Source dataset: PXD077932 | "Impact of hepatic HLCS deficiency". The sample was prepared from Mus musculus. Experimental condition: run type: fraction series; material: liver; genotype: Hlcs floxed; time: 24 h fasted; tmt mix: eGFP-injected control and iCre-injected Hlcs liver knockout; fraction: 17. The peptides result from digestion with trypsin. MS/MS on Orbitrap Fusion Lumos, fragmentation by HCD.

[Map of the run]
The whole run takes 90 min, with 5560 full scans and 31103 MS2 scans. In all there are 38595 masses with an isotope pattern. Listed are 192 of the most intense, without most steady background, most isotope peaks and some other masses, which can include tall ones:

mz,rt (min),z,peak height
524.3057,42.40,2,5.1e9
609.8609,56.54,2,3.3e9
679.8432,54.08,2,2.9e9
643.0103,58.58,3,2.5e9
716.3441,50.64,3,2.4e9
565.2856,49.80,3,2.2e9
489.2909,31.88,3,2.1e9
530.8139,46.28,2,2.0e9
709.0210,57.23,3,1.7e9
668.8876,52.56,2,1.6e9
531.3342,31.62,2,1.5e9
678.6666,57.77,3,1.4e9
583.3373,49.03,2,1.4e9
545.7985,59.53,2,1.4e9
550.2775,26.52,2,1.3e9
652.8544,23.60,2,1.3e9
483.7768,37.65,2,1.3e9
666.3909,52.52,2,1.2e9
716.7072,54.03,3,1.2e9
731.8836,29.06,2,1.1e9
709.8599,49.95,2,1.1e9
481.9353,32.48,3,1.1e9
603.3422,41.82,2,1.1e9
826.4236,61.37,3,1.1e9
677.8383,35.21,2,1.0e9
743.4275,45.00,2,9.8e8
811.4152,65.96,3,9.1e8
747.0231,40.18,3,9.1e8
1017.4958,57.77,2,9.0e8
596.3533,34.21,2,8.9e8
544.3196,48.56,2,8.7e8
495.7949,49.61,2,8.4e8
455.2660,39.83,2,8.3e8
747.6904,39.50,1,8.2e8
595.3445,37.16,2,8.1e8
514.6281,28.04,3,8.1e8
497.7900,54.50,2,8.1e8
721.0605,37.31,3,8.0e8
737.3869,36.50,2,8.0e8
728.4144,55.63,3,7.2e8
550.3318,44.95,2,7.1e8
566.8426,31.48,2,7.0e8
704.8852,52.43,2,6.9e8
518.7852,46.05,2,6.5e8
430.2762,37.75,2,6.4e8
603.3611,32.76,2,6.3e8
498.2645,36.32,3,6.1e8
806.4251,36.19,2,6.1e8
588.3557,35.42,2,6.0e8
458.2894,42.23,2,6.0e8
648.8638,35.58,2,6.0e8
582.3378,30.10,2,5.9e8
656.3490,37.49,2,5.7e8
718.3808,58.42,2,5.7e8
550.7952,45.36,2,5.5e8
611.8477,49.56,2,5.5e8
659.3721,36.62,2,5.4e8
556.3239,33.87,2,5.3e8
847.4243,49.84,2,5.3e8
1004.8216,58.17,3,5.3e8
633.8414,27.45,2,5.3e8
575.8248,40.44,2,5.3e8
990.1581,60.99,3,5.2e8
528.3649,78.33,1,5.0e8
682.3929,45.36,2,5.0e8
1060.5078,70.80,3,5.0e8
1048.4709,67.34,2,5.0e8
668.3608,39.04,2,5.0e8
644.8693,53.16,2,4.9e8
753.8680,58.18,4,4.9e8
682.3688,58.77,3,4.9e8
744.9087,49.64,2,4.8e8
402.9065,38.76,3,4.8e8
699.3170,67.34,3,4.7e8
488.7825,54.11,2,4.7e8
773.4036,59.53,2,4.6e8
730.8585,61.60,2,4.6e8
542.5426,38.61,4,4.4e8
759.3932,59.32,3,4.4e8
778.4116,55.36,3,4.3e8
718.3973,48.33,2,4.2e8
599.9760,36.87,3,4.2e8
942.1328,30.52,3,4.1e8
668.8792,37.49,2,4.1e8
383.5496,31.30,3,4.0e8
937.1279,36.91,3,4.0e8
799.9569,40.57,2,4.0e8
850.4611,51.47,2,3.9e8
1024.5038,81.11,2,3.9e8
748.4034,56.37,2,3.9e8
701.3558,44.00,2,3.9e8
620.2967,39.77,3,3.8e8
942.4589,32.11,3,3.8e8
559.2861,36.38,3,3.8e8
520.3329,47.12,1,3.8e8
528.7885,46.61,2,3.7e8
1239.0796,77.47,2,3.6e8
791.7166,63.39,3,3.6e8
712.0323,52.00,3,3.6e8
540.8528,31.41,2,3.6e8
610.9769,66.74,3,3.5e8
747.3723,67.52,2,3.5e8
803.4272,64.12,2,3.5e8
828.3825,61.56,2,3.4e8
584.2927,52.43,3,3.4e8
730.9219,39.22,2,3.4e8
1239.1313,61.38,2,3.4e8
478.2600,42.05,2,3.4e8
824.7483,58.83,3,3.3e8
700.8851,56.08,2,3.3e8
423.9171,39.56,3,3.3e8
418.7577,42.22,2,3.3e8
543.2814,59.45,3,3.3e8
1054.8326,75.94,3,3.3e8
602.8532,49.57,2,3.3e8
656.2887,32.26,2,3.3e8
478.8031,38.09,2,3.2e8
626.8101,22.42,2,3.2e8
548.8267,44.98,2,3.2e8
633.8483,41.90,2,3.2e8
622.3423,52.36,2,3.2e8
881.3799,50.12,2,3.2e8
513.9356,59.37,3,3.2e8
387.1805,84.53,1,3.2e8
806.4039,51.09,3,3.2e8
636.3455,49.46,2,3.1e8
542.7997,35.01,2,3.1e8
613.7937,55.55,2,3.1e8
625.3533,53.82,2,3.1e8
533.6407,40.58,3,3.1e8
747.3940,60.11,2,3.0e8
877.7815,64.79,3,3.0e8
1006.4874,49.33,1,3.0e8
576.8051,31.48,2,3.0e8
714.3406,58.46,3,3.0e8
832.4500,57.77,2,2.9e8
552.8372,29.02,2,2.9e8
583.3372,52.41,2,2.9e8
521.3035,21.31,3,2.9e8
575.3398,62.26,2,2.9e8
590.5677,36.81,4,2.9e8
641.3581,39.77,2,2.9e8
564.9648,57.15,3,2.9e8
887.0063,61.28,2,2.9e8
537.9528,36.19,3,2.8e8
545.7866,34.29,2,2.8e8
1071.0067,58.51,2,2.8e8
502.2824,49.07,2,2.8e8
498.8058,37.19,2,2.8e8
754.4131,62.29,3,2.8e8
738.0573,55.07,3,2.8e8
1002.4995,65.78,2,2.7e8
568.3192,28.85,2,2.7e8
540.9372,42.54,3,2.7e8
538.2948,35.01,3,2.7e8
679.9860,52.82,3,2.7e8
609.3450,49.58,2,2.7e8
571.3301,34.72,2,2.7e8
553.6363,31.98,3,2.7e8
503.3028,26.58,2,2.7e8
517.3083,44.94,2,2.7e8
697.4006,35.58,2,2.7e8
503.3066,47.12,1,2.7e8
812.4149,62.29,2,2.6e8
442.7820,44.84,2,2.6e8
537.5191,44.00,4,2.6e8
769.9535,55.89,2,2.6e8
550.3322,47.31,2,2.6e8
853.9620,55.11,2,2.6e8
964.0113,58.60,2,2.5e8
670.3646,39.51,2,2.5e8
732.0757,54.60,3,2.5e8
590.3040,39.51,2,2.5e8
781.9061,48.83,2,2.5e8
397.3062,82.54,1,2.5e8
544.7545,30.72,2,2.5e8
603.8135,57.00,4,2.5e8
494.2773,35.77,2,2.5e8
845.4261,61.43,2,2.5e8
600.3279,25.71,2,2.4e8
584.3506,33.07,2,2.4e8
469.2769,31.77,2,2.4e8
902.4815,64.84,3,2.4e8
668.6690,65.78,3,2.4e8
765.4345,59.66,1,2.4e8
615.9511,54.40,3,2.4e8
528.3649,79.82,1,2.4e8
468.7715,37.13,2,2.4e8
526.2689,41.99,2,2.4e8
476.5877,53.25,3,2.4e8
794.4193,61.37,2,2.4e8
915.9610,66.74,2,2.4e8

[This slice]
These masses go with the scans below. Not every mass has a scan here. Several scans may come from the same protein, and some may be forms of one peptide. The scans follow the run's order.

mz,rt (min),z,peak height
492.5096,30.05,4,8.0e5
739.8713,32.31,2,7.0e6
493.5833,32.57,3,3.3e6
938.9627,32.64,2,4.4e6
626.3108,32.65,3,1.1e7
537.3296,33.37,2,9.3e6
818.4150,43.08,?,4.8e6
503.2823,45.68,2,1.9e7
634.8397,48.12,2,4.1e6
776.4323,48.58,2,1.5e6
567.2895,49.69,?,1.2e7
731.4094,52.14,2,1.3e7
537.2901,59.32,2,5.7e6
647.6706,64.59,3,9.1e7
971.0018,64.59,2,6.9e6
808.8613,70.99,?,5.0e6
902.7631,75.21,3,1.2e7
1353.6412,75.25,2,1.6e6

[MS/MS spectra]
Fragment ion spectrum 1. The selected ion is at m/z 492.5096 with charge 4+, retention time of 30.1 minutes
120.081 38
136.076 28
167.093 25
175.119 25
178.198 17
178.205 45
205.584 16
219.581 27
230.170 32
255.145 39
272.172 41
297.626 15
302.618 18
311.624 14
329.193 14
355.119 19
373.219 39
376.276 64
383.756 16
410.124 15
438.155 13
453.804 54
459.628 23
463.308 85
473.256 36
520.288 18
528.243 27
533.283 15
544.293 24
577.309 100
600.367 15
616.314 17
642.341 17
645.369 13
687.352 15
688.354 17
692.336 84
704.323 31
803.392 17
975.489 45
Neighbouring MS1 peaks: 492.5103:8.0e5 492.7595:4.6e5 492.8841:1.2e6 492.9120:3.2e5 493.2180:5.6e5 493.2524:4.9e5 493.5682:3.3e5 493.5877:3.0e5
Possible sequences:
1. (tmt)-QDAC(cam)VHDLQAHSK(tmt), 99%
Protein: F-box-like/WD repeat-containing protein TBL1X (Tbl1x, Q9QXE7)
What each peak is: whole tag 230.170, y1 376.276, y2 463.308, b2 473.256, b7++ 528.243, b3 544.293, y3 600.367, b4 704.323, b5 803.392

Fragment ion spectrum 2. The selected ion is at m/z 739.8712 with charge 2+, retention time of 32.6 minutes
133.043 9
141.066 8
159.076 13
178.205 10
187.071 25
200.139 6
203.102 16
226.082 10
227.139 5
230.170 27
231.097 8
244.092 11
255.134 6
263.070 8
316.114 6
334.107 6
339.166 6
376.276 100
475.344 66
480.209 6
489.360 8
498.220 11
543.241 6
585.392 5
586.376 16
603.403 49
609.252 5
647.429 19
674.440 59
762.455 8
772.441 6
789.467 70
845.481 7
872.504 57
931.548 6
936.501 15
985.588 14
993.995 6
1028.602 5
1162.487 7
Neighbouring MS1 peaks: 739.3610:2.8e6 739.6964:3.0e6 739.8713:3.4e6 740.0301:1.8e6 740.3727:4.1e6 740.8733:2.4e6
Possible sequences:
1. GEENLM(ox)DAQVK(tmt), 99%
Protein: T-complex protein 1 subunit theta (Cct8, P42932)
What each peak is: a2 159.076, b2 187.071, int(EN-H2O) 226.082, whole tag 230.170, int(EN) 244.092, int(M(ox)D) 263.070, b3 316.114, int(M(ox)DA) 334.107, y1 376.276, y2 475.344, b5 543.241, y3-H2O 585.392, y3-NH3 586.376, y3 603.403, y4 674.440, y5-NH3 772.441, y5 789.467, y6-CH4SO 872.504, y6 936.501, y7-CH4SO 985.588

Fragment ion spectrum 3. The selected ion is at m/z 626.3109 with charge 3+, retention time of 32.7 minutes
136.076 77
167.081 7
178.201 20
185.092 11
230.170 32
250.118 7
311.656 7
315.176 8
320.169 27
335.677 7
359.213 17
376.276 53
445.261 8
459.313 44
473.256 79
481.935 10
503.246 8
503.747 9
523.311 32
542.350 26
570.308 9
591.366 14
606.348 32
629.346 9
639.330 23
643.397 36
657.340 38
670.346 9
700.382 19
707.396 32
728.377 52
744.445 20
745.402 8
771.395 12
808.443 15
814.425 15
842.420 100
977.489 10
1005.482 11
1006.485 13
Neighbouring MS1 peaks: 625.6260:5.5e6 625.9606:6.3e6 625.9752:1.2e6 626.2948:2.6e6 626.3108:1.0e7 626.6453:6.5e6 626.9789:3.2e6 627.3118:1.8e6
Possible sequences:
1. (tmt)-ENPSANYTTM(ox)M(ox)K(tmt), 99%
Protein: Sulfotransferase 1 family member D1 (Sult1d1, Q3UZZ6)
What each peak is: imm(Y) 136.076, int(PS-H2O) 167.081, int(PS) 185.092, whole tag 230.170, y3++ 335.677, b1 359.213, y1 376.276, a2 445.261, y2-CH4SO 459.313, b2 473.256, y2 523.311, b3 570.308, y3-CH4SO 606.348, a4 629.346, b4-H2O 639.330, b4 657.340, y3 670.346, a5 700.382, y4-CH4SO 707.396, b5 728.377, y4 771.395, y5-CH4SO 808.443, a6 814.425, b6 842.420, a7 977.489, b7 1005.482, b7 13C 1006.485

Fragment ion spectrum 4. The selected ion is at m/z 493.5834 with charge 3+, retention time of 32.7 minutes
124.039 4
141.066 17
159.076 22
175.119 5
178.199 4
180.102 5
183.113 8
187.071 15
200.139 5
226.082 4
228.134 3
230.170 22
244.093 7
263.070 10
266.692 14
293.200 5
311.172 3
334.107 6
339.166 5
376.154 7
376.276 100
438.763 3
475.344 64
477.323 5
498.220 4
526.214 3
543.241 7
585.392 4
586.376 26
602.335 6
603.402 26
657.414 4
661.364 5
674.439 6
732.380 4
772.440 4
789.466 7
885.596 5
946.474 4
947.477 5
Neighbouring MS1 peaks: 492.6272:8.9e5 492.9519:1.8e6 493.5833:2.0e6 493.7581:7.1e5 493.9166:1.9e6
Same neutral mass as scan 2, at another charge and at about the same time. Shared peaks include scan 2's b2, b5, y1, y2, y3, y4 and y5.
Possible sequences:
1. GEENLM(ox)DAQVK(tmt), 99%
Protein: T-complex protein 1 subunit theta (Cct8, P42932)
What each peak is: a2 159.076, b2 187.071, int(NL-CO) 200.139, int(EN-H2O) 226.082, int(NL) 228.134, whole tag 230.170, int(EN) 244.093, int(M(ox)D) 263.070, int(M(ox)DA) 334.107, int(LM(ox)D) 376.154, y1 376.276, y2 475.344, b5-NH3 526.214, b5 543.241, y3-H2O 585.392, y3-NH3 586.376, y3 603.402, y4-NH3 657.414, y4 674.439, y5-NH3 772.440, y5 789.466

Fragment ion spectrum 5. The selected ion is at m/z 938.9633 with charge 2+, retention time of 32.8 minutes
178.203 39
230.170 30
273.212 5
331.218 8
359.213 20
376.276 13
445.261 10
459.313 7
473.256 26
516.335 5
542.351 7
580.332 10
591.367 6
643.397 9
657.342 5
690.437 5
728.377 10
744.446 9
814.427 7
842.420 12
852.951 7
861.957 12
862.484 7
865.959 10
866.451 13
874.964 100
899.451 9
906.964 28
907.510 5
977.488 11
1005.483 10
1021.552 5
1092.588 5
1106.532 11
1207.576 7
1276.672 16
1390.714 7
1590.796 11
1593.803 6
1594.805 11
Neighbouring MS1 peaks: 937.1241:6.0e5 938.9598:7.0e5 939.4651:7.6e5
Same neutral mass as scan 3, in a different charge state and at about the same time. Shared peaks include scan 3's b1, b2, b4, b5, b6, b7 and y1.
Possible sequences:
1. (tmt)-ENPSANYTTM(ox)M(ox)K(tmt), 99%
Protein: Sulfotransferase 1 family member D1 (Sult1d1, Q3UZZ6)
What each peak is: whole tag 230.170, a1 331.218, b1 359.213, y1 376.276, a2 445.261, y2-CH4SO 459.313, b2 473.256, b4 657.342, b5 728.377, a6 814.427, b6 842.420, prec-CH4SO++ 906.964, a7 977.488, b7 1005.483, b8 1106.532, b9 1207.576

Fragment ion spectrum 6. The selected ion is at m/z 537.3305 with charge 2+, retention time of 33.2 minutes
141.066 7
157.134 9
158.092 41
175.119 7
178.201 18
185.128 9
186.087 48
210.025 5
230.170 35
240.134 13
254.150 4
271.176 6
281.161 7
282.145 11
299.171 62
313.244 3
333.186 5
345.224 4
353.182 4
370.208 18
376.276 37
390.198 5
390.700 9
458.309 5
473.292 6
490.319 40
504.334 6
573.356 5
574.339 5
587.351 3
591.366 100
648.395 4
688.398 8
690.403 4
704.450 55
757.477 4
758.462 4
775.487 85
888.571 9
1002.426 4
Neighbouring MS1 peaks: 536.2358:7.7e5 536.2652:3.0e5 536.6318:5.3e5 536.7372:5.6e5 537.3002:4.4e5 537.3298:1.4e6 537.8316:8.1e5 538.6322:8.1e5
Possible sequences:
1. NAIAITNK(tmt), 99%
Protein: Stromal membrane-associated protein 1 (Smap1, Q91VZ6)
What each peak is: int(AI-CO) 157.134, a2 158.092, int(AI) 185.128, b2 186.087, whole tag 230.170, a3 271.176, b3-H2O 281.161, b3-NH3 282.145, b3 299.171, b4-NH3 353.182, b4 370.208, y1 376.276, y2-NH3 473.292, y2 490.319, y3-H2O 573.356, y3-NH3 574.339, y3 591.366, y4 704.450, y5-H2O 757.477, y5-NH3 758.462, y5 775.487, y6 888.571

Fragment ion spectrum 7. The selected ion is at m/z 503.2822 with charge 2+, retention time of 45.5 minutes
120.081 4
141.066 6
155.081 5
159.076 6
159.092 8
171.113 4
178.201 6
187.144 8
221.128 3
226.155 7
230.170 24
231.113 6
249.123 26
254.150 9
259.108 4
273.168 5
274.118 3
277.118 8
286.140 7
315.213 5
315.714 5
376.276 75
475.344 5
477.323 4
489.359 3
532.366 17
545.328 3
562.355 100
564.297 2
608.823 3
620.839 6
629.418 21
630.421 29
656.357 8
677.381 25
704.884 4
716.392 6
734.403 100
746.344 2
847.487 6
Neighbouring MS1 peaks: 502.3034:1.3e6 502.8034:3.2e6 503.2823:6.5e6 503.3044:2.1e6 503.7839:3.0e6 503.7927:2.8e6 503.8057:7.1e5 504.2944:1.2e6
Possible sequences:
1. GITGDWK(tmt), 98%
Protein: Sulfotransferase 2A8 (Sult2a8, Q8BGL3)
What each peak is: int(TG-H2O) 141.066, int(TG) 159.076, imm(W) 159.092, b2 171.113, whole tag 230.170, b3-H2O 254.150, y1 376.276, y2-NH3 545.328, y2 562.355, y3 677.381, y4-H2O 716.392, y4 734.403

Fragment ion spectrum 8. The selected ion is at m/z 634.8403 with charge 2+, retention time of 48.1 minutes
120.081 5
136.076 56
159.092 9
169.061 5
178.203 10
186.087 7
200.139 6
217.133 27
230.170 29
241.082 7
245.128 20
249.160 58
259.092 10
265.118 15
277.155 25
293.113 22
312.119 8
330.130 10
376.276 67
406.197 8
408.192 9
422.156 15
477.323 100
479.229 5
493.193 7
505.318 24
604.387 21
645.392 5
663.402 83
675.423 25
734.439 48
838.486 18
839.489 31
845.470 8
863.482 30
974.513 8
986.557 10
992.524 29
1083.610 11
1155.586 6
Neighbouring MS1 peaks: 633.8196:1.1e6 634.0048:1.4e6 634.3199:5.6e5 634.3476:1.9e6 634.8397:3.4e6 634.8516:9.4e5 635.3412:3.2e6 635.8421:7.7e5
Possible sequences:
1. IYEEAWTK(tmt), 99%
Protein: N-alpha-acetyltransferase 15, NatA auxiliary subunit (Naa15, Q80UM3)
What each peak is: imm(Y) 136.076, imm(W) 159.092, whole tag 230.170, int(EE-H2O) 241.082, a2 249.160, int(EE) 259.092, int(YE-CO) 265.118, b2 277.155, int(YE) 293.113, int(EEA-H2O) 312.119, int(EEA) 330.130, y1 376.276, b3 406.197, int(YEE) 422.156, y2 477.323, int(YEEA) 493.193, y3-H2O 645.392, y3 663.402, y4 734.439, y5-H2O 845.470, y5 863.482, y6-H2O 974.513, y6 992.524, y7 1155.586

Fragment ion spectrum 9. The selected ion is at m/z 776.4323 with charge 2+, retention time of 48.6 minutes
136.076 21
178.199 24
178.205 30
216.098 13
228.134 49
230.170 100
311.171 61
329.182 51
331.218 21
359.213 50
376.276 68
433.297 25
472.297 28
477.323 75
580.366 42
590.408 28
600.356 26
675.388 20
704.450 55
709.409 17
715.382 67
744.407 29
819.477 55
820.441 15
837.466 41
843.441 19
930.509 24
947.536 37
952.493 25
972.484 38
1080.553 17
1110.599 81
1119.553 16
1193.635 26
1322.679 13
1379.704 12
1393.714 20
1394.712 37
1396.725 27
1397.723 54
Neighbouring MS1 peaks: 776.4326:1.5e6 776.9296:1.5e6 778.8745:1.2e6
Possible sequences:
1. (tmt)-ELQDQEFGK(tmt), 90%
Protein: 182 kDa tankyrase-1-binding protein (Tnks1bp1, P58871)
What each peak is: whole tag 230.170, a1 331.218, b1 359.213, y1 376.276, y2 433.297, b2 472.297, y3 580.366, b3 600.356, y4 709.409, b4 715.382, y5-NH3 820.441, y5 837.466, b5 843.441, y6 952.493, b6 972.484, y7 1080.553, b7 1119.553, y8 1193.635

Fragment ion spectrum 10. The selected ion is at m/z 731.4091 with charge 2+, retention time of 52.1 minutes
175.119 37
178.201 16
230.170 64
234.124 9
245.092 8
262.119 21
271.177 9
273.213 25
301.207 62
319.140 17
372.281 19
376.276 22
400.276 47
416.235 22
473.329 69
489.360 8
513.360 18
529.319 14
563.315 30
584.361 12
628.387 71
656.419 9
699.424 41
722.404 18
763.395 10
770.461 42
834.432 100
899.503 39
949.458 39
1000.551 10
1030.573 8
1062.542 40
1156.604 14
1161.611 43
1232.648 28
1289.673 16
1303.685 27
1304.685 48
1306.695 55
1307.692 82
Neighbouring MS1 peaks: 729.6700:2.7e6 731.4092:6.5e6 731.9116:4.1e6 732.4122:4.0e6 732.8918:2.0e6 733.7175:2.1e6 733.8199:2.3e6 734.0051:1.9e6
Possible sequences:
1. (tmt)-AVIDAAETSSLR, 99%
Protein: E3 ubiquitin/ISG15 ligase TRIM25 (Trim25, Q61510)
What each peak is: y1 175.119, whole tag 230.170, y2-NH3 271.177, a1 273.213, b1 301.207, a2 372.281, b2 400.276, b3 513.360, y5 563.315, b4 628.387, b5 699.424, prec-H2O++ 722.404, y7 763.395, b6 770.461, y8 834.432, b7 899.503, y9 949.458, b8 1000.551, y10 1062.542, b10-H2O 1156.604, y11 1161.611

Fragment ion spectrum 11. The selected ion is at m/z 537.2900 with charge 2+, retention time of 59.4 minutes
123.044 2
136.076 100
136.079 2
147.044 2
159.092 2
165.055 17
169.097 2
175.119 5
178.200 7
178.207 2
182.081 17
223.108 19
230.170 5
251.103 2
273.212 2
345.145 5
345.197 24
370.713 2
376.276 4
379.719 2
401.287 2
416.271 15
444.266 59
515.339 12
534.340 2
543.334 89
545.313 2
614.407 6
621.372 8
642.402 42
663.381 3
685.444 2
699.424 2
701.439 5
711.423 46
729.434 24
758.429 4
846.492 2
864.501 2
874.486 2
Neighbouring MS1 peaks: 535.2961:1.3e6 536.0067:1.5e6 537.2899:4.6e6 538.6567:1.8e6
Possible sequences:
1. (tmt)-DVVVSYY, 99%
Protein: Sulfotransferase 1 family member D1 (Sult1d1, Q3UZZ6) (or a close relative)
What each peak is: imm(Y) 136.076, y1 182.081, int(SY-CO) 223.108, whole tag 230.170, int(SY) 251.103, y2 345.145, b1 345.197, a2 416.271, b2 444.266, a3 515.339, b3 543.334, a4 614.407, b4 642.402, a5 701.439, b5-H2O 711.423, b5 729.434, b6-H2O 874.486

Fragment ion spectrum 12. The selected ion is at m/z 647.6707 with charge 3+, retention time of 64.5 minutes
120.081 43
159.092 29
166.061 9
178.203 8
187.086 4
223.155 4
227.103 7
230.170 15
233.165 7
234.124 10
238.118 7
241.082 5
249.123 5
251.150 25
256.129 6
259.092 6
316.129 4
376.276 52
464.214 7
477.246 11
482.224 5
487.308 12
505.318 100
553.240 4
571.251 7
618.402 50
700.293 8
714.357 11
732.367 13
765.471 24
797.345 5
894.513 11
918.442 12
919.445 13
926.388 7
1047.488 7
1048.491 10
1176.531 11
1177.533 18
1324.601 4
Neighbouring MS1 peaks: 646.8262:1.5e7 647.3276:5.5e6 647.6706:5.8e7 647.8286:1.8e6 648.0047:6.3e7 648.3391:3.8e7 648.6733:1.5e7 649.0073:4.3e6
Possible sequences:
1. IHPEPGTWEEFLEK(tmt), 99%
Protein: Sulfotransferase 1 family member D1 (Sult1d1, Q3UZZ6)
What each peak is: imm(F) 120.081, imm(W) 159.092, a2 223.155, int(PE) 227.103, whole tag 230.170, int(PGT-H2O) 238.118, int(EE-H2O) 241.082, b2 251.150, int(PGT) 256.129, int(EE) 259.092, int(WE) 316.129, y1 376.276, b4 477.246, int(PEPGT) 482.224, y2-H2O 487.308, y2 505.318, int(PGTWE) 571.251, y3 618.402, int(PGTWEE) 700.293, b7-H2O 714.357, b7 732.367, y4 765.471, y5 894.513, b8 918.442, b8 13C 919.445, b9 1047.488, b10 1176.531

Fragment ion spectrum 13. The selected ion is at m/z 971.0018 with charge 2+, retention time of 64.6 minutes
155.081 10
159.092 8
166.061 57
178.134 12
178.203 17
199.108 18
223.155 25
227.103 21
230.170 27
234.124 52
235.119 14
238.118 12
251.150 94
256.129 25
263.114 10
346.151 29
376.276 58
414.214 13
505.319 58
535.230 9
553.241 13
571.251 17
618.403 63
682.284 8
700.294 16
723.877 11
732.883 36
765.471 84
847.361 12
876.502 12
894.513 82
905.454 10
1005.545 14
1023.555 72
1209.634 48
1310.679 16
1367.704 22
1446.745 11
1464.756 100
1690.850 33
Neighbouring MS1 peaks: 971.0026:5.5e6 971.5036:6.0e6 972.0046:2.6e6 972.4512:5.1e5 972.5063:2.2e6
Same neutral mass as scan 12, at another charge and at about the same time. Shared peaks include scan 12's b2, y1, y2, y3, y4 and y5.
Possible sequences:
1. IHPEPGTWEEFLEK(tmt), 99%
Protein: Sulfotransferase 1 family member D1 (Sult1d1, Q3UZZ6)
What each peak is: int(PG) 155.081, imm(W) 159.092, int(PE-CO) 199.108, a2 223.155, int(PE) 227.103, whole tag 230.170, int(HP) 235.119, int(PGT-H2O) 238.118, b2 251.150, int(PGT) 256.129, y1 376.276, y2 505.319, int(PGTWE) 571.251, y3 618.403, int(PGTWEE) 700.294, y10-H2O++ 723.877, y10++ 732.883, y4 765.471, y5-H2O 876.502, y5 894.513, y13-H2O++ 905.454, y6-H2O 1005.545, y6 1023.555, y7 1209.634, y8 1310.679, y9 1367.704, y10-H2O 1446.745, y10 1464.756, y12 1690.850

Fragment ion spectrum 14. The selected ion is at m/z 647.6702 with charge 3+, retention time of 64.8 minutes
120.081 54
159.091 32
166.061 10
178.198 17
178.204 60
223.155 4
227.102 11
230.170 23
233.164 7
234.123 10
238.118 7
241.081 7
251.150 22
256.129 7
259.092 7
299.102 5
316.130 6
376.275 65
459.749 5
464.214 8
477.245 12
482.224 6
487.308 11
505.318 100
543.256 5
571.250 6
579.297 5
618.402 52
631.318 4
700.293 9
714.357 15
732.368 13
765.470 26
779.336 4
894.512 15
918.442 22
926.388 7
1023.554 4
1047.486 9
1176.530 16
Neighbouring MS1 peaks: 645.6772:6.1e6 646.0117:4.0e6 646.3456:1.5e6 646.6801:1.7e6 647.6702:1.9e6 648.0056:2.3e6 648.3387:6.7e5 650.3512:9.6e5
Same neutral mass as scan 13, in a different charge state and at about the same time. Shared peaks include scan 13's b2, y1, y2, y3, y4, y5 and y6.
Possible sequences:
1. IHPEPGTWEEFLEK(tmt), 99%
Protein: Sulfotransferase 1 family member D1 (Sult1d1, Q3UZZ6)
What each peak is: imm(F) 120.081, imm(W) 159.091, a2 223.155, int(PE) 227.102, whole tag 230.170, int(PGT-H2O) 238.118, int(EE-H2O) 241.081, b2 251.150, int(PGT) 256.129, int(EE) 259.092, int(WE) 316.130, y1 376.275, b4 477.245, int(PEPGT) 482.224, y2-H2O 487.308, y2 505.318, int(PGTWE) 571.250, y3 618.402, b6 631.318, int(PGTWEE) 700.293, b7-H2O 714.357, b7 732.368, y4 765.470, y5 894.512, b8 918.442, y6 1023.554, b9 1047.486, b10 1176.530

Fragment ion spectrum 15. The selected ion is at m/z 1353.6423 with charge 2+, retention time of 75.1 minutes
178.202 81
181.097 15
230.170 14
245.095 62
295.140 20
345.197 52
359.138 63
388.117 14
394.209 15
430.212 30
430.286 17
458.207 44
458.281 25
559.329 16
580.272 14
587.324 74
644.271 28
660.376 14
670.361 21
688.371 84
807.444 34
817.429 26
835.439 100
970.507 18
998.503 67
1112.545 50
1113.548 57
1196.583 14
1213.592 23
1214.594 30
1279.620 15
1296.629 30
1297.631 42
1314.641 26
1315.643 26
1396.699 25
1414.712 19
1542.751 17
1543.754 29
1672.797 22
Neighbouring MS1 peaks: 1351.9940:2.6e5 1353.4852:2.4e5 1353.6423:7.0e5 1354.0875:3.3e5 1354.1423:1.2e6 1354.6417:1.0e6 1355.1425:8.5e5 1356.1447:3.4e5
Possible sequences:
1. (tmt)-DIETFYNTTVEEM(ox)PM(ox)NVADLI, 99%
Protein: Eukaryotic initiation factor 4A-II (Eif4a2, P10630)
What each peak is: whole tag 230.170, int(M(ox)P) 245.095, b1 345.197, int(PM(ox)N) 359.138, a2 430.286, int(PM(ox)NV) 458.207, b2 458.281, a3 559.329, b3 587.324, int(PM(ox)NVAD) 644.271, a4 660.376, b4-H2O 670.361, b4 688.371, a5 807.444, b5-H2O 817.429, b5 835.439, a6 970.507, b6 998.503, b7 1112.545, b7 13C 1113.548, b8 1213.592, b8 13C 1214.594, b9-H2O 1296.629, b9-H2O 13C 1297.631, b9 1314.641, b9 13C 1315.643, b11 1542.751, b11 13C 1543.754

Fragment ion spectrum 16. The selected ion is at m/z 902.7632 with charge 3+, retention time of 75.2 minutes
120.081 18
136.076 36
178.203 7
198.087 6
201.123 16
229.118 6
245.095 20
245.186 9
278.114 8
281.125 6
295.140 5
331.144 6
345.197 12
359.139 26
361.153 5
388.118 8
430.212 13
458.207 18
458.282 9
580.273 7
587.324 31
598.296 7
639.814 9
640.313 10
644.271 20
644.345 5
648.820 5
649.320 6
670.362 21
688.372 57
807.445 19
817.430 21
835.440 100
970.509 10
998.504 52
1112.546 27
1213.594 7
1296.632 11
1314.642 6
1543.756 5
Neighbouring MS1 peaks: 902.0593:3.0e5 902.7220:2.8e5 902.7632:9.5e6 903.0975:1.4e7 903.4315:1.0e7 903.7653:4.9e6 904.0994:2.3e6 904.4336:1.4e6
Same neutral mass as scan 15, in a different charge state and at about the same time. Recurring here: scan 15's b2, b3, b4, b5, b6, b7, b8 and b9.
Possible sequences:
1. (tmt)-DIETFYNTTVEEM(ox)PM(ox)NVADLI, 99%
Protein: Eukaryotic initiation factor 4A-II (Eif4a2, P10630)
What each peak is: imm(F) 120.081, imm(Y) 136.076, int(TV) 201.123, int(VE) 229.118, int(M(ox)P) 245.095, y2 245.186, int(YN) 278.114, b1 345.197, int(PM(ox)N) 359.139, int(M(ox)NV) 361.153, int(PM(ox)NV) 458.207, b2 458.282, b3 587.324, int(PM(ox)NVAD) 644.271, b4-H2O 670.362, b4 688.372, a5 807.445, b5-H2O 817.430, b5 835.440, a6 970.509, b6 998.504, b7 1112.546, b8 1213.594, b9-H2O 1296.632, b9 1314.642

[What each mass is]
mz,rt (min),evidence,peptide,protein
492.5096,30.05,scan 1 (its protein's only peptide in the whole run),(tmt)-QDAC(cam)VHDLQAHSK(tmt),Tbl1x (rests on one peptide)
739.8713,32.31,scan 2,GEENLM(ox)DAQVK(tmt),Cct8
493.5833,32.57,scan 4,GEENLM(ox)DAQVK(tmt),Cct8
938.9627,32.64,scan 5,(tmt)-ENPSANYTTM(ox)M(ox)K(tmt),Sult1d1
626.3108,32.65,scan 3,(tmt)-ENPSANYTTM(ox)M(ox)K(tmt),Sult1d1
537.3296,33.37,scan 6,NAIAITNK(tmt),Smap1
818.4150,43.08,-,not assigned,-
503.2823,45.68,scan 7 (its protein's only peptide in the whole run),GITGDWK(tmt),Sult2a8 (rests on one peptide)
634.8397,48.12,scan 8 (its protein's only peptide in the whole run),IYEEAWTK(tmt),Naa15 (rests on one peptide)
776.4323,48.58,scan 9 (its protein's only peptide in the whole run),(tmt)-ELQDQEFGK(tmt),Tnks1bp1 (rests on one peptide)
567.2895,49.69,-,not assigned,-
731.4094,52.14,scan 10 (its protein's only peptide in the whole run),(tmt)-AVIDAAETSSLR,Trim25 (rests on one peptide)
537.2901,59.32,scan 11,(tmt)-DVVVSYY,Sult1d1 (or a close relative)
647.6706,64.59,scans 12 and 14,IHPEPGTWEEFLEK(tmt),Sult1d1
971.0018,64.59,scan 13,IHPEPGTWEEFLEK(tmt),Sult1d1
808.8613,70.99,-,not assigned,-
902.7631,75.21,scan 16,(tmt)-DIETFYNTTVEEM(ox)PM(ox)NVADLI,Eif4a2
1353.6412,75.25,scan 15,(tmt)-DIETFYNTTVEEM(ox)PM(ox)NVADLI,Eif4a2

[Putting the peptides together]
- Scans 3, 5, 11, 12, 13 and 14: 3 peptides of Sulfotransferase 1 family member D1 (Sult1d1, Q3UZZ6). These scans cover residues 134-140, 148-161 and 234-245 of its 295 residues. 1 of the peptides could also come from a close relative.